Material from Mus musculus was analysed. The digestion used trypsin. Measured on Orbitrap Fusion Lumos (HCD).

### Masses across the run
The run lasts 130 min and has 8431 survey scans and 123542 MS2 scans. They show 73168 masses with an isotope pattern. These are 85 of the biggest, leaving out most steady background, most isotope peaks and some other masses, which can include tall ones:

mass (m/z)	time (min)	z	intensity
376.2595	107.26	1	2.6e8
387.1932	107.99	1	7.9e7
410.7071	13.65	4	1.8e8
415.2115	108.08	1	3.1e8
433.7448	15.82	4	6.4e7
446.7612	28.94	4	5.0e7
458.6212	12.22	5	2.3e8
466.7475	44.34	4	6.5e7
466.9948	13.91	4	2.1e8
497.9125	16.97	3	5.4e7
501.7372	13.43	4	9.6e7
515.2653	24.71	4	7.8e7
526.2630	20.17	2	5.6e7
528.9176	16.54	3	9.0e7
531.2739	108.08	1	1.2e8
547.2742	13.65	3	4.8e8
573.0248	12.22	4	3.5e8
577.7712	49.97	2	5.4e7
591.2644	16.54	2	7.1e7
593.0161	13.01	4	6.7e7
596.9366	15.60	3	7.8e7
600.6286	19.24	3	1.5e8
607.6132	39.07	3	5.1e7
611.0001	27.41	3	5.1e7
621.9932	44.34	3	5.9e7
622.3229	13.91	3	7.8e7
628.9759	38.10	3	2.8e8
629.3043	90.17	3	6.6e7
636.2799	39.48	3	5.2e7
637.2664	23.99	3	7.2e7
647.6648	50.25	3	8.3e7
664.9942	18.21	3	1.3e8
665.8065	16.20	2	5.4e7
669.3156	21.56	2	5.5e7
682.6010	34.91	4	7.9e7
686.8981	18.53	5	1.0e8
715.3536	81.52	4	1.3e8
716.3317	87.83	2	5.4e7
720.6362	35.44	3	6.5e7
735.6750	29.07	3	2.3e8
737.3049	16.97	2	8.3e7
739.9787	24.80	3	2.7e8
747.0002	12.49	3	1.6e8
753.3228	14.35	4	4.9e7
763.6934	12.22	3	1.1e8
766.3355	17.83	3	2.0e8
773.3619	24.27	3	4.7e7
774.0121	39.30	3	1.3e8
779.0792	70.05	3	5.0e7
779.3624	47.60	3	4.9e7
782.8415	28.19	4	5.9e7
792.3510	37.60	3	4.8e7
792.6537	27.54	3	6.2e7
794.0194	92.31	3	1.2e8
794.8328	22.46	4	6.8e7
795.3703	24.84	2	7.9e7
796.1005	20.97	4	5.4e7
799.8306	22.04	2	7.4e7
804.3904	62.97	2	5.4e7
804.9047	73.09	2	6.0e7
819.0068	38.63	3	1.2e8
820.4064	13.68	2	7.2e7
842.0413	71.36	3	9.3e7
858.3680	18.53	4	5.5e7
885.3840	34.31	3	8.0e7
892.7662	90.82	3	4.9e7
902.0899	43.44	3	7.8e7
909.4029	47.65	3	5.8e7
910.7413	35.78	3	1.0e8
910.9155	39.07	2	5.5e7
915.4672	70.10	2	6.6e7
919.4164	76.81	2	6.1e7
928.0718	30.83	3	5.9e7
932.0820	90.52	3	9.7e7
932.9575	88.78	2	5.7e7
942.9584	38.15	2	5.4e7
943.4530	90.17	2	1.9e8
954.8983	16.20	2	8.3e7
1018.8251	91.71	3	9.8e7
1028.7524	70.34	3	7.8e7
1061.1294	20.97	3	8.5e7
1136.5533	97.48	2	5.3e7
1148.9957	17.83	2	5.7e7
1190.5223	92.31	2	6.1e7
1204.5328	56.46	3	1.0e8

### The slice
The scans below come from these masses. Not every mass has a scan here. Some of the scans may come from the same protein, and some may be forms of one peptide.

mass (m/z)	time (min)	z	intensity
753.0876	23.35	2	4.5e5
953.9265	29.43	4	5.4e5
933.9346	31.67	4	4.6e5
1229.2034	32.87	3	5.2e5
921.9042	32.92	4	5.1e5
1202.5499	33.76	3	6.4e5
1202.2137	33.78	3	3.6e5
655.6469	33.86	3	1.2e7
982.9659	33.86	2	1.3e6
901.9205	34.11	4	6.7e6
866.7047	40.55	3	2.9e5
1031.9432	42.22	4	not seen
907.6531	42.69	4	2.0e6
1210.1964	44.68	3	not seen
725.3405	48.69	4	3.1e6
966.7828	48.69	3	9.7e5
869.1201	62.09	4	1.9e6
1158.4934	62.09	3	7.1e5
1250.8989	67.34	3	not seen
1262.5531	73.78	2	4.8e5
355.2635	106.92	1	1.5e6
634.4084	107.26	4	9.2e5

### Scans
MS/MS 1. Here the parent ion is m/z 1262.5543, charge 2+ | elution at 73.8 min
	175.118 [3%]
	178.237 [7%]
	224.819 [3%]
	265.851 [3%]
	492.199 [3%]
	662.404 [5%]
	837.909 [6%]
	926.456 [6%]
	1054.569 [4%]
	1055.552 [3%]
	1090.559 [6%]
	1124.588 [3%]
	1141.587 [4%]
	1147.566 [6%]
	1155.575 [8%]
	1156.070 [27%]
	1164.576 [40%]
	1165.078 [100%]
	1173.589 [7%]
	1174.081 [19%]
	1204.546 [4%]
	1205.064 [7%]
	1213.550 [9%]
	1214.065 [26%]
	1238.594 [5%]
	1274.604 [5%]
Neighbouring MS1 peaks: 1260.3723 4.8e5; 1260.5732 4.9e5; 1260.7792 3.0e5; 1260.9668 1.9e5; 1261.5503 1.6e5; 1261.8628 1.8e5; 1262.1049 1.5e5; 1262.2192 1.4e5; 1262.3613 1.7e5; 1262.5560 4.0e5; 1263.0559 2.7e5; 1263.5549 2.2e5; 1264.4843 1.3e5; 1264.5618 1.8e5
Ranked matches:
- SLPELDRDKS[Phospho]DS[Phospho]ETEGLVFAR (confidence 55%)
- SLPELDRDKS[Phospho]DSET[Phospho]EGLVFAR (confidence 25%)
- SLPELDRDKSDS[Phospho]ET[Phospho]EGLVFAR (confidence 5%)
- something unlisted (confidence 15%)
From: a variant or close relative of Band 4.1-like protein 1 (Epb41l1, Q9Z2H5)
Assigned peaks (first sequence):
y1	175.118
y6	662.404
b8	926.456
b9	1054.569
y10-H3PO4	1090.559
b10-NH3	1204.546
parent-H3PO4²⁺	1213.550
b11-H3PO4	1238.594

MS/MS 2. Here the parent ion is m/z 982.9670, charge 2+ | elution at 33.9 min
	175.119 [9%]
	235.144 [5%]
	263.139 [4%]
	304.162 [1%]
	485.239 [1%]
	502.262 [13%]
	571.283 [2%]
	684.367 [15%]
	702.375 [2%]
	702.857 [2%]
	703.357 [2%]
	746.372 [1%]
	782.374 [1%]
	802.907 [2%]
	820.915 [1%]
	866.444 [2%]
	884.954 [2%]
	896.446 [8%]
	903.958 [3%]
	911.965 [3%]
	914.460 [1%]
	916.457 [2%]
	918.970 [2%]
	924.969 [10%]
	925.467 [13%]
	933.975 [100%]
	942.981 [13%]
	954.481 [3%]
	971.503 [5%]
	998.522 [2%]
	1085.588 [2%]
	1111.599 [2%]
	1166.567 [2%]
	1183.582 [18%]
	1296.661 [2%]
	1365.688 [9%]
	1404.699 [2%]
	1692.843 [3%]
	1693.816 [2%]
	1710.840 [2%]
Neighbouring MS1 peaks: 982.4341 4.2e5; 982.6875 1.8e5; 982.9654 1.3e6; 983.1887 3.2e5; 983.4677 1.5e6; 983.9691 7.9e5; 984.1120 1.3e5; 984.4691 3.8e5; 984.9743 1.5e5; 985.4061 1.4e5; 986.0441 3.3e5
Ranked matches:
- YVLSSQHRPDIS[Phospho]PTER (confidence 99%)
From: Afadin (Afdn, Q9QZQ1)
Assigned peaks:
y1	175.119
a2	235.144
b2	263.139
y2	304.162
y4-NH3	485.239
y4	502.262
y5-H3PO4	571.283
y6-H3PO4	684.367
y12-H3PO4²⁺	702.857
y12-H3PO4²⁺ iso1	703.357
y13-H3PO4²⁺	746.372
y14-H3PO4²⁺	802.907
y8-H3PO4	896.446
parent-H3PO4²⁺	933.975
b8-NH3	954.481
b8	971.503
b10-NH3	1166.567
b10	1183.582
b11	1296.661
b12-H3PO4	1365.688
y12-H3PO4	1404.699
b15-H3PO4	1692.843

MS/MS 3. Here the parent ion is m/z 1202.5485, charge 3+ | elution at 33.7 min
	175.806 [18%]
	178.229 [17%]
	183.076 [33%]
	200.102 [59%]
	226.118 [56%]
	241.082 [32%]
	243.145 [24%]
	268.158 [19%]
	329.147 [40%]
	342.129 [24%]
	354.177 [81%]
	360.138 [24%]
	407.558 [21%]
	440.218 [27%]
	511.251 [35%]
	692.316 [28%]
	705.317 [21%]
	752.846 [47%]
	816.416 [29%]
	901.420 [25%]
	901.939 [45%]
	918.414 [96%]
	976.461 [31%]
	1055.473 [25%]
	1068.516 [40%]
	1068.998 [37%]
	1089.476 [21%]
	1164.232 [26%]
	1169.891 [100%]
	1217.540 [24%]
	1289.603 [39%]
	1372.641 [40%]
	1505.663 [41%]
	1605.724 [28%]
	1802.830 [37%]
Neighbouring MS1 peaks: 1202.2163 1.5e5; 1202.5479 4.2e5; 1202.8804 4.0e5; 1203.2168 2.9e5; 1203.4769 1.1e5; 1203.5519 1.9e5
Ranked matches:
- AQEET[Phospho]PQQPEAAAAVTTPVTPAGHSHPETNSNEK via the M+1 peak (confidence 35%)
- AQEETPQQPEAAAAVTT[Phospho]PVTPAGHSHPETNSNEK via the M+1 peak (confidence 35%)
- AQEETPQQPEAAAAVT[Phospho]TPVTPAGHSHPETNSNEK via the M+1 peak (confidence 15%)
From: Band 4.1-like protein 1 (Epb41l1, Q9Z2H5)
Assigned peaks (first sequence):
b2-NH3	183.076
b2	200.102
int PAG	226.118
b3	329.147
int PQQ	354.177
int PEAAAA	511.251
y6	692.316
y14²⁺	752.846
y17²⁺	901.420
y8	918.414
y9	1055.473
y15	1605.724
b18-H3PO4	1802.830

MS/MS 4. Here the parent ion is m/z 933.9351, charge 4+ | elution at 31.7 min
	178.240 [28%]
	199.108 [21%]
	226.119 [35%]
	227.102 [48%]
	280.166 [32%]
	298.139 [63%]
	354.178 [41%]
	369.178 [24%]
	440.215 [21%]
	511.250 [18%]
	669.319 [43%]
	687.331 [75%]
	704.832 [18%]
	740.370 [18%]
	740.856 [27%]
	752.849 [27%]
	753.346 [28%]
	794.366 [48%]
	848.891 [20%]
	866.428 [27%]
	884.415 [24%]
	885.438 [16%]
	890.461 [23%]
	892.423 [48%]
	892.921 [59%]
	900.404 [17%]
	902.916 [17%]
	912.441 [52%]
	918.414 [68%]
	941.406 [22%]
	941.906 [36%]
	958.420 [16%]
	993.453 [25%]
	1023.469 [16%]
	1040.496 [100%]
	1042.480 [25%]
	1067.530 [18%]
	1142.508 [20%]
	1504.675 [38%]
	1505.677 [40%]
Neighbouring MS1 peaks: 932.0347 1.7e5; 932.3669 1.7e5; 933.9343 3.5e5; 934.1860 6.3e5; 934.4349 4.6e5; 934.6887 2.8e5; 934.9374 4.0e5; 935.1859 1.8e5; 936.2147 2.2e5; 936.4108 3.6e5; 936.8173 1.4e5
Ranked matches:
- KAQEETPQQPEAAAAVTTPVT[Phospho]PAGHSHPETNSNEK (confidence 90%)
From: Band 4.1-like protein 1 (Epb41l1, Q9Z2H5)
Assigned peaks:
int TP	199.108
int PQ	226.119
int PE	227.102
int PEA	298.139
int PQQ	354.178
int PEAA	369.178
b4-NH3	440.215
int PEAAAA	511.250
b12²⁺	669.319
b6	687.331
b13²⁺	704.832
y14²⁺	752.849
y14²⁺ iso1	753.346
y15-H3PO4²⁺	794.366
y17-H3PO4²⁺	892.423
y17-H3PO4²⁺ iso1	892.921
y8-H2O	900.404
b8	912.441
y8	918.414
y17²⁺	941.406
y17²⁺ iso1	941.906
y19-H3PO4²⁺	993.453
b9-NH3	1023.469
b9	1040.496
y10	1142.508
y14	1504.675
y14 iso1	1505.677

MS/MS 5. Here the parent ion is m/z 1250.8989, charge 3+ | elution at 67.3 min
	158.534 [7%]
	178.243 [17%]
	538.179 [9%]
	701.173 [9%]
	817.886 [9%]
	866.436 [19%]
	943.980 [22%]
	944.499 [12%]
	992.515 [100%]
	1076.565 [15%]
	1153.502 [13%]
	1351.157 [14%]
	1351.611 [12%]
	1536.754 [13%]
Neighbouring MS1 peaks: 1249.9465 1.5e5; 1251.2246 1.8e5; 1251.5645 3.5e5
Ranked matches:
- ITS[Phospho]VSTGNLC[Carbamidomethyl]TEEQS[Phospho]PPPRPEAYPIPTQTYTR (confidence 15%)
- ITSVS[Phospho]TGNLC[Carbamidomethyl]TEEQS[Phospho]PPPRPEAYPIPTQTYTR (confidence 15%)
- IT[Phospho]SVSTGNLC[Carbamidomethyl]TEEQS[Phospho]PPPRPEAYPIPTQTYTR (confidence 5%)
- ITSVST[Phospho]GNLC[Carbamidomethyl]TEEQS[Phospho]PPPRPEAYPIPTQTYTR (confidence 5%)
- something unlisted (confidence 60%)
From: Afadin (Afdn, Q9QZQ1), if the peptide is right
Assigned peaks (first sequence):
y7	866.436
y16²⁺	943.980
y17²⁺	992.515
y9	1076.565
y13	1536.754

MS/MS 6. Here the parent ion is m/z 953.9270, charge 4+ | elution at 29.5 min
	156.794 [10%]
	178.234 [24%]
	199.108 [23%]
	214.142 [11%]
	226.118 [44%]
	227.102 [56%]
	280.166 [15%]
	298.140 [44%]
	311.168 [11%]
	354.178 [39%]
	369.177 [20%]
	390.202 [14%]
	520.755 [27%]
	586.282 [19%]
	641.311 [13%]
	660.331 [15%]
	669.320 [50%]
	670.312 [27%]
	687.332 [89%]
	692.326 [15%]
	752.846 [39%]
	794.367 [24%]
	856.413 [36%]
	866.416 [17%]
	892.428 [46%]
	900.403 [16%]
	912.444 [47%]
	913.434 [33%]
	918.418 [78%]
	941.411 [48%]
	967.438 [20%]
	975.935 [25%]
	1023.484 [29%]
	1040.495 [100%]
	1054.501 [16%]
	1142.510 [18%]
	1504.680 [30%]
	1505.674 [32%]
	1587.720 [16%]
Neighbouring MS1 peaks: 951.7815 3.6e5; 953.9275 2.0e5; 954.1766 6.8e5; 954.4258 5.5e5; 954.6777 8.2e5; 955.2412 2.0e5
Relative to scan 4, this peptide measures about 79.97 Da heavier. Shared peaks include scan 4's b8, b9, b12²⁺, y8, y10, y14, y14²⁺ and y17²⁺.
Ranked matches:
- KAQEETPQQPEAAAAVTT[Phospho]PVT[Phospho]PAGHSHPETNSNEK (confidence 75%)
- KAQEETPQQPEAAAAVT[Phospho]TPVT[Phospho]PAGHSHPETNSNEK (confidence 15%)
From: Band 4.1-like protein 1 (Epb41l1, Q9Z2H5)
Assigned peaks (first sequence):
int TP	199.108
int PQ	226.118
int PE	227.102
int PEA	298.140
int PQQ	354.178
int PEAA	369.177
y3	390.202
b9²⁺	520.755
b5	586.282
b12²⁺	669.320
b6-NH3	670.312
b6	687.332
y6	692.326
y14²⁺	752.846
y15-H3PO4²⁺	794.367
y17-H3PO4²⁺	892.428
y8-H2O	900.403
b8	912.444
y8	918.418
y17²⁺	941.411
b9-NH3	1023.484
b9	1040.495
y10	1142.510
y14	1504.680
y14 iso1	1505.674
y15-H3PO4	1587.720

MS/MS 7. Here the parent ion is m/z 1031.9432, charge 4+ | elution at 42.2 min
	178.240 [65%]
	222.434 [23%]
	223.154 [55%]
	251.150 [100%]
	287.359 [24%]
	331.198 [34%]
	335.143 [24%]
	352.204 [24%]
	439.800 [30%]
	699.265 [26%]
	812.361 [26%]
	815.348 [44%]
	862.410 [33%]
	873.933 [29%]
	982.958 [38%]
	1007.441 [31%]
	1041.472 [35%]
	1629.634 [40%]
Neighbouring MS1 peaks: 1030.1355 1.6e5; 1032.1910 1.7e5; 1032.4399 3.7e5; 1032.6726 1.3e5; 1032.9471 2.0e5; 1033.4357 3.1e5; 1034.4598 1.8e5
Ranked matches: no reliable match

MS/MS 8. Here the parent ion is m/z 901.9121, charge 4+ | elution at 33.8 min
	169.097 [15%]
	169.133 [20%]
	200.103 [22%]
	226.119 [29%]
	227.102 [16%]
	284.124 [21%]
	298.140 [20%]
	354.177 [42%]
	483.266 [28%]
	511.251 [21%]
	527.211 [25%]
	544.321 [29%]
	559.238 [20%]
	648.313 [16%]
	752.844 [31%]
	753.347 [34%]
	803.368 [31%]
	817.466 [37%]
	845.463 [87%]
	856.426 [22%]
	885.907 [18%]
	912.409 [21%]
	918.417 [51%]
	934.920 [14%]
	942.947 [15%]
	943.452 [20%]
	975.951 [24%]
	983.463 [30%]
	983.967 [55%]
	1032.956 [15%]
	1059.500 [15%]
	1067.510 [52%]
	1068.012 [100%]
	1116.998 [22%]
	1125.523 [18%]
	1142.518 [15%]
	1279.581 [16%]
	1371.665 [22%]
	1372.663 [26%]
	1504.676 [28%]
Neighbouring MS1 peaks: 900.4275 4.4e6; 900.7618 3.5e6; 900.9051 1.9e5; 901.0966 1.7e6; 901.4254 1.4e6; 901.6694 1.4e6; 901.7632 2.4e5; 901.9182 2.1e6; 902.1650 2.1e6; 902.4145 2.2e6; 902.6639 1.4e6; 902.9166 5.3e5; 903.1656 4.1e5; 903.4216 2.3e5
Relative to scan 4, this peptide measures about 128.09 Da lighter. The peaks in common include that scan's y8, y10, y14 and y14²⁺. Moved by the same mass: scan 4's b6 to 559.238 (b5 here), b9 to 912.409 (b8 here).
Ranked matches:
- AQEETPQQPEAAAAVTT[Phospho]PVTPAGHSHPETNSNEK (confidence 85%)
- something unlisted (confidence 15%)
From: Band 4.1-like protein 1 (Epb41l1, Q9Z2H5)
Assigned peaks:
b2	200.103
int PAG	226.119
int PEA	298.140
int PQQ	354.177
int PEAAAA	511.251
b5	559.238
y14²⁺	752.844
y14²⁺ iso1	753.347
y15²⁺	803.368
b8	912.409
y8	918.417
y18-H3PO4²⁺	942.947
y18-H3PO4²⁺ iso1	943.452
y10	1142.518
y11	1279.581
y14	1504.676

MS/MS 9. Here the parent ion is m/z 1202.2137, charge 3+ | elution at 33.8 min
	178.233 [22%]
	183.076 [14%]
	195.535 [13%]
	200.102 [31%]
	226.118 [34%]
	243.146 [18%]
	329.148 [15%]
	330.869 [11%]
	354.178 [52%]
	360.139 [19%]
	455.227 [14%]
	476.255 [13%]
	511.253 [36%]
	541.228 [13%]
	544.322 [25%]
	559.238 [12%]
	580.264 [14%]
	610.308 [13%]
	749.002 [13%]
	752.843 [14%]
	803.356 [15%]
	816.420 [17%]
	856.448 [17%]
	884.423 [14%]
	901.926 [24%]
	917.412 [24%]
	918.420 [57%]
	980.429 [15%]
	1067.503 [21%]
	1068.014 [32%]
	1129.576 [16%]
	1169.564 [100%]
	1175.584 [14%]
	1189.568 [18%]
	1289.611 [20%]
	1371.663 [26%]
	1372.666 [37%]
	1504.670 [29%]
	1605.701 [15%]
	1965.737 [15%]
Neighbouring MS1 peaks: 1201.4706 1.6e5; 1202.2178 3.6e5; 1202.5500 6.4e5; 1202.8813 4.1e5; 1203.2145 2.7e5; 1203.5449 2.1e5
Ranked matches:
- AQEETPQQPEAAAAVTT[Phospho]PVTPAGHSHPETNSNEK (confidence 40%)
- AQEETPQQPEAAAAVT[Phospho]TPVTPAGHSHPETNSNEK (confidence 10%)
- something unlisted (confidence 50%)
From: Band 4.1-like protein 1 (Epb41l1, Q9Z2H5), if the peptide is right
Assigned peaks (first sequence):
b2-NH3	183.076
b2	200.102
int PAG	226.118
b3	329.148
int PQQ	354.178
int EET	360.139
int TPQQ	455.227
int PEAAAA	511.253
b5-H2O	541.228
b5	559.238
y14²⁺	752.843
y15²⁺	803.356
y8	918.420
parent-H3PO4³⁺	1169.564
y14	1504.670
y15	1605.701

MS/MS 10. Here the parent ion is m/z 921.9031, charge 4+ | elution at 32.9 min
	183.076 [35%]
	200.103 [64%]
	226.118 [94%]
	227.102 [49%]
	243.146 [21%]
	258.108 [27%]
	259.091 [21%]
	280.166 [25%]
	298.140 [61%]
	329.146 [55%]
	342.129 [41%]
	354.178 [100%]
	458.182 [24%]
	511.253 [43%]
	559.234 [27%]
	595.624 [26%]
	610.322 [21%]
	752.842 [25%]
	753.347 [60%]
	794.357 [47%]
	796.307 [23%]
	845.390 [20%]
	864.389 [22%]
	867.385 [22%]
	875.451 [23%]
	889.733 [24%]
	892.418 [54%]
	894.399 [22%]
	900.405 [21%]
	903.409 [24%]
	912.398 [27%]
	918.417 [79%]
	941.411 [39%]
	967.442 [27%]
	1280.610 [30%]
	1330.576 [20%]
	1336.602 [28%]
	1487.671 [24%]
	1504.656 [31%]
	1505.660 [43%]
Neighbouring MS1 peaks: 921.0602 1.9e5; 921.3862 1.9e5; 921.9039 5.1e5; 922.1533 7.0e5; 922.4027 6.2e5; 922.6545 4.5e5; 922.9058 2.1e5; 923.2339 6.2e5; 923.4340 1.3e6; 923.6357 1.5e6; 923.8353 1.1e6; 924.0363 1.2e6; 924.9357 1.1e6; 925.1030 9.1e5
Relative to scan 8, the neutral mass is about 79.96 Da heavier. Recurring here: scan 8's b2, b5, b8, y8 and y14²⁺.
Ranked matches:
- AQEETPQQPEAAAAVTT[Phospho]PVT[Phospho]PAGHSHPETNSNEK (confidence 70%)
- AQEETPQQPEAAAAVT[Phospho]TPVT[Phospho]PAGHSHPETNSNEK (confidence 20%)
From: Band 4.1-like protein 1 (Epb41l1, Q9Z2H5)
Assigned peaks (first sequence):
b2-NH3	183.076
b2	200.103
int PQ	226.118
int PE	227.102
int QE	258.108
int EE	259.091
int PEA	298.140
b3	329.146
int PQQ	354.178
b4	458.182
int PEAAAA	511.253
b5	559.234
y14²⁺	752.842
y15-H3PO4²⁺	794.357
y17-H3PO4²⁺	892.418
b8-H2O	894.399
y8-H2O	900.405
b8	912.398
y8	918.417
y17²⁺	941.411
y12	1336.602
y14-NH3	1487.671

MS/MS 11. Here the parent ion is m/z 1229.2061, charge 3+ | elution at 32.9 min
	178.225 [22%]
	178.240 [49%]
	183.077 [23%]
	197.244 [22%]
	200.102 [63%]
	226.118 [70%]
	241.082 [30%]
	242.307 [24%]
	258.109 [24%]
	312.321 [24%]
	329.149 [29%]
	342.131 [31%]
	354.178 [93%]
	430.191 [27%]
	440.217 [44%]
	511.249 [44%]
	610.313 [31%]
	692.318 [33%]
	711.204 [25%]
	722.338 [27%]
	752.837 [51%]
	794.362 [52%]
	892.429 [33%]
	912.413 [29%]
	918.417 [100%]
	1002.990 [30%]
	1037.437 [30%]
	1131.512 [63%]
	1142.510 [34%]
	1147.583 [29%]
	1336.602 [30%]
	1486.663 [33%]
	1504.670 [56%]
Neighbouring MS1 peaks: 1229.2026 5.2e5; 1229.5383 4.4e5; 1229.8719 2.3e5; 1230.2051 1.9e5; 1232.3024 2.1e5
Ranked matches:
- AQEETPQQPEAAAAVTT[Phospho]PVT[Phospho]PAGHSHPETNSNEK via the M+1 peak (confidence 65%)
- AQEETPQQPEAAAAVT[Phospho]TPVT[Phospho]PAGHSHPETNSNEK via the M+1 peak (confidence 20%)
- something unlisted (confidence 15%)
From: Band 4.1-like protein 1 (Epb41l1, Q9Z2H5)
Assigned peaks (first sequence):
b2-NH3	183.077
b2	200.102
int PQ	226.118
int QE	258.109
b3	329.149
int PQQ	354.178
int PEAAA	440.217
int PEAAAA	511.249
y6	692.318
y14²⁺	752.837
y15-H3PO4²⁺	794.362
y17-H3PO4²⁺	892.429
b8	912.413
y8	918.417
y10	1142.510
y12	1336.602
y14-H2O	1486.663
y14	1504.670

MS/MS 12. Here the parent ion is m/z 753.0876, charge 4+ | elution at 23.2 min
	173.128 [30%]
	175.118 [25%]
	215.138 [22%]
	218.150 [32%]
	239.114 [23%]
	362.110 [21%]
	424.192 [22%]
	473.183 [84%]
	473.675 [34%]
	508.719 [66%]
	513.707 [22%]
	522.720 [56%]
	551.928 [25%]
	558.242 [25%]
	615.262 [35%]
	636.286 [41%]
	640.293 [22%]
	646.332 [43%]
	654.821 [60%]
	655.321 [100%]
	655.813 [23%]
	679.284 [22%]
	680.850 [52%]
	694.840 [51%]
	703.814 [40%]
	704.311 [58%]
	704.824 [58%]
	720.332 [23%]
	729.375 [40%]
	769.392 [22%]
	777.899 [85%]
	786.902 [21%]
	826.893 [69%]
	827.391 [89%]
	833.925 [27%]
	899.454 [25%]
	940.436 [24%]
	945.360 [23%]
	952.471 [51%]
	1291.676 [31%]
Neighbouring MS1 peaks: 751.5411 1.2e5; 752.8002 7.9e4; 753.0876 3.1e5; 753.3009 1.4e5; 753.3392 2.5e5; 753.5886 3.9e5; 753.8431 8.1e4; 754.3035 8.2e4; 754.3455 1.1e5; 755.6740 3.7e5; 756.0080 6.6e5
Ranked matches:
- ADHRSS[Phospho]PNVANQPPS[Phospho]PGGKGPYTSGTAAK (confidence 70%)
- ADHRS[Phospho]SPNVANQPPS[Phospho]PGGKGPYTSGTAAK (confidence 15%)
From: Afadin (Afdn, Q9QZQ1)
Assigned peaks (first sequence):
y2	218.150
int PPS[Phospho]	362.110
b8-H3PO4²⁺	424.192
b8²⁺	473.183
b9-H2O²⁺	513.707
b9²⁺	522.720
b10²⁺	558.242
b11²⁺	615.262
b6-H3PO4	636.286
y14²⁺	646.332
b12²⁺	679.284
y15-H3PO4²⁺	680.850
y16-H3PO4²⁺	729.375
y17-H3PO4²⁺	777.899
y17²⁺	826.893
y17²⁺ iso1	827.391
b8	945.360
y10	952.471
y14	1291.676

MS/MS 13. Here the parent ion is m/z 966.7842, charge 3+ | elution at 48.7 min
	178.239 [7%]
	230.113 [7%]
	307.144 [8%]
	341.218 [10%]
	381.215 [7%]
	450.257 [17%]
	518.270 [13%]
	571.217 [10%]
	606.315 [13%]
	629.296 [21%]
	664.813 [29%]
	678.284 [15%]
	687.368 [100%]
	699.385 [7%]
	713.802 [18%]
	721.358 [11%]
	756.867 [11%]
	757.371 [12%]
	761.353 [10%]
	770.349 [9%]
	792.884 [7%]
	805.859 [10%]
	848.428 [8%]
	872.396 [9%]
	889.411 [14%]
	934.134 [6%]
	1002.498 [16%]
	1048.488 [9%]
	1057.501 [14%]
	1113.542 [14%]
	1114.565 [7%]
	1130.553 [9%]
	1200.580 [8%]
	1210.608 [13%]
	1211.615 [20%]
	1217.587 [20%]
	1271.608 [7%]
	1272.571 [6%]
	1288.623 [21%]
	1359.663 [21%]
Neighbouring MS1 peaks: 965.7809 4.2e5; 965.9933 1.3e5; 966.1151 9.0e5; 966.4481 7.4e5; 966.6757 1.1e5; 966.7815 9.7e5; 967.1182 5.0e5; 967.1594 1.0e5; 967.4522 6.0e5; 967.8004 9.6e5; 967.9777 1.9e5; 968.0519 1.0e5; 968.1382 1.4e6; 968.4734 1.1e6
Ranked matches:
- HGVRPGT[Phospho]PPTC[Carbamidomethyl]DALAASQLQNEHSFK (confidence 95%)
From: Adhesion G protein-coupled receptor A1 (Adgra1, Q8C4G9)
Assigned peaks:
int AAS	230.113
y3	381.215
b4	450.257
y4	518.270
int PPTC[Carbamidomethyl]D	571.217
y5-H2O	629.296
b13-H3PO4²⁺	664.813
b12²⁺	678.284
b7-H3PO4	687.368
b13²⁺	713.802
b14-H3PO4²⁺	721.358
b15-H3PO4²⁺	756.867
b15-H3PO4²⁺ iso1	757.371
y6	761.353
b14²⁺	770.349
b15²⁺	805.859
y7-NH3	872.396
y7	889.411
parent-H3PO4³⁺	934.134
y8	1002.498
y19-H2O²⁺	1048.488
y19²⁺	1057.501
y9-NH3	1113.542
y9	1130.553
y10-NH3	1200.580
y10	1217.587
y11-NH3	1271.608
y11	1288.623
y12	1359.663

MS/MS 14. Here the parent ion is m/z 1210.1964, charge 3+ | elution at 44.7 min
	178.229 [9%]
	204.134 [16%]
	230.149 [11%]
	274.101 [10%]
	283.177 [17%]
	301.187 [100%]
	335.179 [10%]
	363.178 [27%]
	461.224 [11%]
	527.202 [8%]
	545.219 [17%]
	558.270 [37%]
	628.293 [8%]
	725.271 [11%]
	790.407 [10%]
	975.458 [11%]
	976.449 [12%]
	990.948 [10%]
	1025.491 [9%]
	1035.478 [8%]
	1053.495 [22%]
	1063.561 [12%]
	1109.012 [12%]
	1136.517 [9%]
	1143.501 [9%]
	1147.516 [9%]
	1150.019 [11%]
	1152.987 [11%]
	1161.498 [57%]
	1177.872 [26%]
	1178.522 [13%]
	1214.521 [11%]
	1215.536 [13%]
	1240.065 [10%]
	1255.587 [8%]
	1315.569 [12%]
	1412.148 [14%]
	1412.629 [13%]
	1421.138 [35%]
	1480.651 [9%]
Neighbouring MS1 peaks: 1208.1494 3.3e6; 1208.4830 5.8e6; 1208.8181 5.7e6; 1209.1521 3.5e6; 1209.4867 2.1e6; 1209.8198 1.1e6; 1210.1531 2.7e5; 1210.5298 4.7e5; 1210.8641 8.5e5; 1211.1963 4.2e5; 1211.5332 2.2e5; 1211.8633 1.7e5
Ranked matches:
- GDTSTTKPGAHPTLDANGDALGHTAC[Carbamidomethyl]LQDS[Phospho]PC[Carbamidomethyl]PGK via the M+1 peak (confidence 90%)
From: Adhesion G protein-coupled receptor A1 (Adgra1, Q8C4G9)
Assigned peaks:
y2	204.134
int TK	230.149
b3	274.101
y3-H2O	283.177
y3	301.187
int PGAH	363.178
b6-H2O	545.219
y5	558.270
y6	725.271
b11-H2O	1035.478
b11	1053.495
y10-H3PO4	1143.501
y11-H3PO4	1214.521
y12-H3PO4	1315.569

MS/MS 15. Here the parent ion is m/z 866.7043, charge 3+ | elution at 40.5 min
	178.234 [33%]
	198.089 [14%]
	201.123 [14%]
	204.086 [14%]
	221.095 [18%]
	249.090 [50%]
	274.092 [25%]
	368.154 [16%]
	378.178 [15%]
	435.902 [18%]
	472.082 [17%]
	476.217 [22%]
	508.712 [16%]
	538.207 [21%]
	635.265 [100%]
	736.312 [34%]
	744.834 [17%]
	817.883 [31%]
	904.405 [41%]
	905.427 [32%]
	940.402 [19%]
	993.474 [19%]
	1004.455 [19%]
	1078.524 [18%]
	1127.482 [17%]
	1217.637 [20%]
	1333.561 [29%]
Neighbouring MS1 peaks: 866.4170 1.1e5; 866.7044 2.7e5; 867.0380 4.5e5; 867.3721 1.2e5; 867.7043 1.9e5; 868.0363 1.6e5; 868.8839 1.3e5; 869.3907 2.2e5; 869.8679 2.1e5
Ranked matches:
- M[Oxidation]TNLQAAQGHVSC[Carbamidomethyl]LS[Phospho]PATPC[Carbamidomethyl]C[Carbamidomethyl]AK (confidence 85%)
- something unlisted (confidence 15%)
From: Adhesion G protein-coupled receptor A1 (Adgra1, Q8C4G9)
Assigned peaks:
y2-NH3	201.123
a2	221.095
b2	249.090
y3	378.178
b4	476.217
y4	538.207
y5	635.265
y6	736.312
y8	904.405
y12-H3PO4	1333.561

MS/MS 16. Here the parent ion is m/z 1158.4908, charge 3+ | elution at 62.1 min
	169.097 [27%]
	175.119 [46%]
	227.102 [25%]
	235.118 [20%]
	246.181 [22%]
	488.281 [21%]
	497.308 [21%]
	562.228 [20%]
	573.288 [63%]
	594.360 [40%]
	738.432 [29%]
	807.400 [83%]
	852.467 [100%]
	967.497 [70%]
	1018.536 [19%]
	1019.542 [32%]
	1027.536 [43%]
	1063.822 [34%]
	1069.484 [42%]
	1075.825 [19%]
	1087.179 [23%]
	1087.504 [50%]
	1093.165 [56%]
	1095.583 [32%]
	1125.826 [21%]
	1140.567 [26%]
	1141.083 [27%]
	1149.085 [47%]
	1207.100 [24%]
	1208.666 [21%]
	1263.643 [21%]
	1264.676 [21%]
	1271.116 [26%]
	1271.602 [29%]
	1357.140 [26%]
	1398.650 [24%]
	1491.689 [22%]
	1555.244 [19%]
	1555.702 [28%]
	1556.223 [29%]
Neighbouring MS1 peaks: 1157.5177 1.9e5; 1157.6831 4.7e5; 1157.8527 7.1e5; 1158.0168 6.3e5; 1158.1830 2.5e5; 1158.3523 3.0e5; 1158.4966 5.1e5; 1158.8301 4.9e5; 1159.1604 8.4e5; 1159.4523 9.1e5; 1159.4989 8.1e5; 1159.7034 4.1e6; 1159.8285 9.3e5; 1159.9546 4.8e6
Ranked matches:
- APES[Phospho]DT[Phospho]GDEDQDQERDAVFLKDNHLAIER (confidence 90%)
From: a variant or close relative of Band 4.1-like protein 1 (Epb41l1, Q9Z2H5)
Assigned peaks:
b2	169.097
y1	175.119
int PE	227.102
y4	488.281
y6	738.432
y7	852.467
y8	967.497
y17-H2O²⁺	1018.536
y17²⁺	1027.536
y9	1095.583
parent-H3PO4³⁺	1125.826
y19-NH3²⁺	1140.567
y19²⁺	1149.085
y10	1208.666
y21²⁺	1271.116
y23²⁺	1357.140
y24-H3PO4²⁺	1398.650

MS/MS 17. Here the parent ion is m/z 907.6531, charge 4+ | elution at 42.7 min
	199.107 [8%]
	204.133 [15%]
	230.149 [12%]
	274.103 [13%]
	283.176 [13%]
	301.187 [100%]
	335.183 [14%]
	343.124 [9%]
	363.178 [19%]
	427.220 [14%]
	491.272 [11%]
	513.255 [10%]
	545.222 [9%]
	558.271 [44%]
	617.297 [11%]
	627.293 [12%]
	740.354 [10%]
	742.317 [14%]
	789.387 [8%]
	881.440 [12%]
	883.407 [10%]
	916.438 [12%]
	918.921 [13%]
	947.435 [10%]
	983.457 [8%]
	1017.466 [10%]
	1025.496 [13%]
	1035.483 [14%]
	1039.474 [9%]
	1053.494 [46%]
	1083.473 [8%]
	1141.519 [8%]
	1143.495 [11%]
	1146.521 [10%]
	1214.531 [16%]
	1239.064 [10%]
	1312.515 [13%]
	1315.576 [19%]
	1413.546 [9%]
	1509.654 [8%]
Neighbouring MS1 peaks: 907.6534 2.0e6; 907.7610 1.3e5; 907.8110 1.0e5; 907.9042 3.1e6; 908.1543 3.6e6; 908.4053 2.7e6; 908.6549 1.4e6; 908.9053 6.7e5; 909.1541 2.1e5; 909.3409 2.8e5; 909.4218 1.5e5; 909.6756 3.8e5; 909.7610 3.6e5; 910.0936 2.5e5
Ranked matches:
- GDTSTTKPGAHPTLDANGDALGHTAC[Carbamidomethyl]LQDS[Phospho]PC[Carbamidomethyl]PGK (confidence 99%)
From: Adhesion G protein-coupled receptor A1 (Adgra1, Q8C4G9)
Assigned peaks:
int PT	199.107
y2	204.133
int TK	230.149
b3	274.103
y3-H2O	283.176
y3	301.187
b4-H2O	343.124
int PGAH	363.178
int PTLD	427.220
b6-H2O	545.222
y5	558.271
b13-H2O²⁺	617.297
y6-H3PO4	627.293
b15²⁺	740.354
y7-H3PO4	742.317
b10	916.438
b19²⁺	918.921
y9-H3PO4	983.457
a11	1025.496
b11-H2O	1035.483
b11	1053.494
y21-H3PO4²⁺	1083.473
y10-H3PO4	1143.495
y11-H3PO4	1214.531
y24-H3PO4²⁺	1239.064
y11	1312.515
y12-H3PO4	1315.576
y12	1413.546
y14-H3PO4	1509.654

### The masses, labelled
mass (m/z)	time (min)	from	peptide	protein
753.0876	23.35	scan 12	ADHRSS[Phospho]PNVANQPPS[Phospho]PGGKGPYTSGTAAK (site uncertain)	Afdn
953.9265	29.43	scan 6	KAQEETPQQPEAAAAVTT[Phospho]PVT[Phospho]PAGHSHPETNSNEK (site uncertain)	Epb41l1
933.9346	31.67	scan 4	KAQEETPQQPEAAAAVTTPVT[Phospho]PAGHSHPETNSNEK	Epb41l1
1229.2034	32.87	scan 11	AQEETPQQPEAAAAVTT[Phospho]PVT[Phospho]PAGHSHPETNSNEK via the M+1 peak (site uncertain)	Epb41l1
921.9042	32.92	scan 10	AQEETPQQPEAAAAVTT[Phospho]PVT[Phospho]PAGHSHPETNSNEK (site uncertain)	Epb41l1
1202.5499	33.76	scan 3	AQEET[Phospho]PQQPEAAAAVTTPVTPAGHSHPETNSNEK via the M+1 peak (site uncertain)	Epb41l1
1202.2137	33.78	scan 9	AQEETPQQPEAAAAVTT[Phospho]PVTPAGHSHPETNSNEK (only a guess)	Epb41l1, if the peptide is right
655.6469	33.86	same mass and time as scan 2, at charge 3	YVLSSQHRPDIS[Phospho]PTER	Afdn
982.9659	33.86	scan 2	YVLSSQHRPDIS[Phospho]PTER	Afdn
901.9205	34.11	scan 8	AQEETPQQPEAAAAVTT[Phospho]PVTPAGHSHPETNSNEK	Epb41l1
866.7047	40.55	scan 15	M[Oxidation]TNLQAAQGHVSC[Carbamidomethyl]LS[Phospho]PATPC[Carbamidomethyl]C[Carbamidomethyl]AK	Adgra1
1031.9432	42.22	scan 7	unlabelled	-
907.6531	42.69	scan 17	GDTSTTKPGAHPTLDANGDALGHTAC[Carbamidomethyl]LQDS[Phospho]PC[Carbamidomethyl]PGK	Adgra1
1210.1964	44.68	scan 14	GDTSTTKPGAHPTLDANGDALGHTAC[Carbamidomethyl]LQDS[Phospho]PC[Carbamidomethyl]PGK via the M+1 peak	Adgra1
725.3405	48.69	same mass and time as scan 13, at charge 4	HGVRPGT[Phospho]PPTC[Carbamidomethyl]DALAASQLQNEHSFK	Adgra1
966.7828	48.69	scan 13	HGVRPGT[Phospho]PPTC[Carbamidomethyl]DALAASQLQNEHSFK	Adgra1
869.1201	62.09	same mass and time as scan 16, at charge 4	APES[Phospho]DT[Phospho]GDEDQDQERDAVFLKDNHLAIER	a variant or close relative of Epb41l1
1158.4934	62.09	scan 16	APES[Phospho]DT[Phospho]GDEDQDQERDAVFLKDNHLAIER	a variant or close relative of Epb41l1
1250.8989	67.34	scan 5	ITS[Phospho]VSTGNLC[Carbamidomethyl]TEEQS[Phospho]PPPRPEAYPIPTQTYTR (only a guess)	Afdn, if the peptide is right
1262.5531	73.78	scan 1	SLPELDRDKS[Phospho]DS[Phospho]ETEGLVFAR (site uncertain)	a variant or close relative of Epb41l1
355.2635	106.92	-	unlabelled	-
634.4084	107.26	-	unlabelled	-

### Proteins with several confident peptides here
- Scans 1, 3, 4, 6, 8, 10, 11 and 16: 4 peptides of Band 4.1-like protein 1 (Epb41l1, Q9Z2H5) or of its close relatives. Scan 9 may belong here too.
- Scans 2 and 12: 2 peptides of Afadin (Afdn, Q9QZQ1). These scans cover residues 644-659 and 1168-1196 of its 1820 residues. Scan 5 may belong here too.
- Scans 13, 14, 15 and 17: 3 peptides of Adhesion G protein-coupled receptor A1 (Adgra1, Q8C4G9). These scans cover residues 233-258, 330-364 and 378-400 of its 578 residues.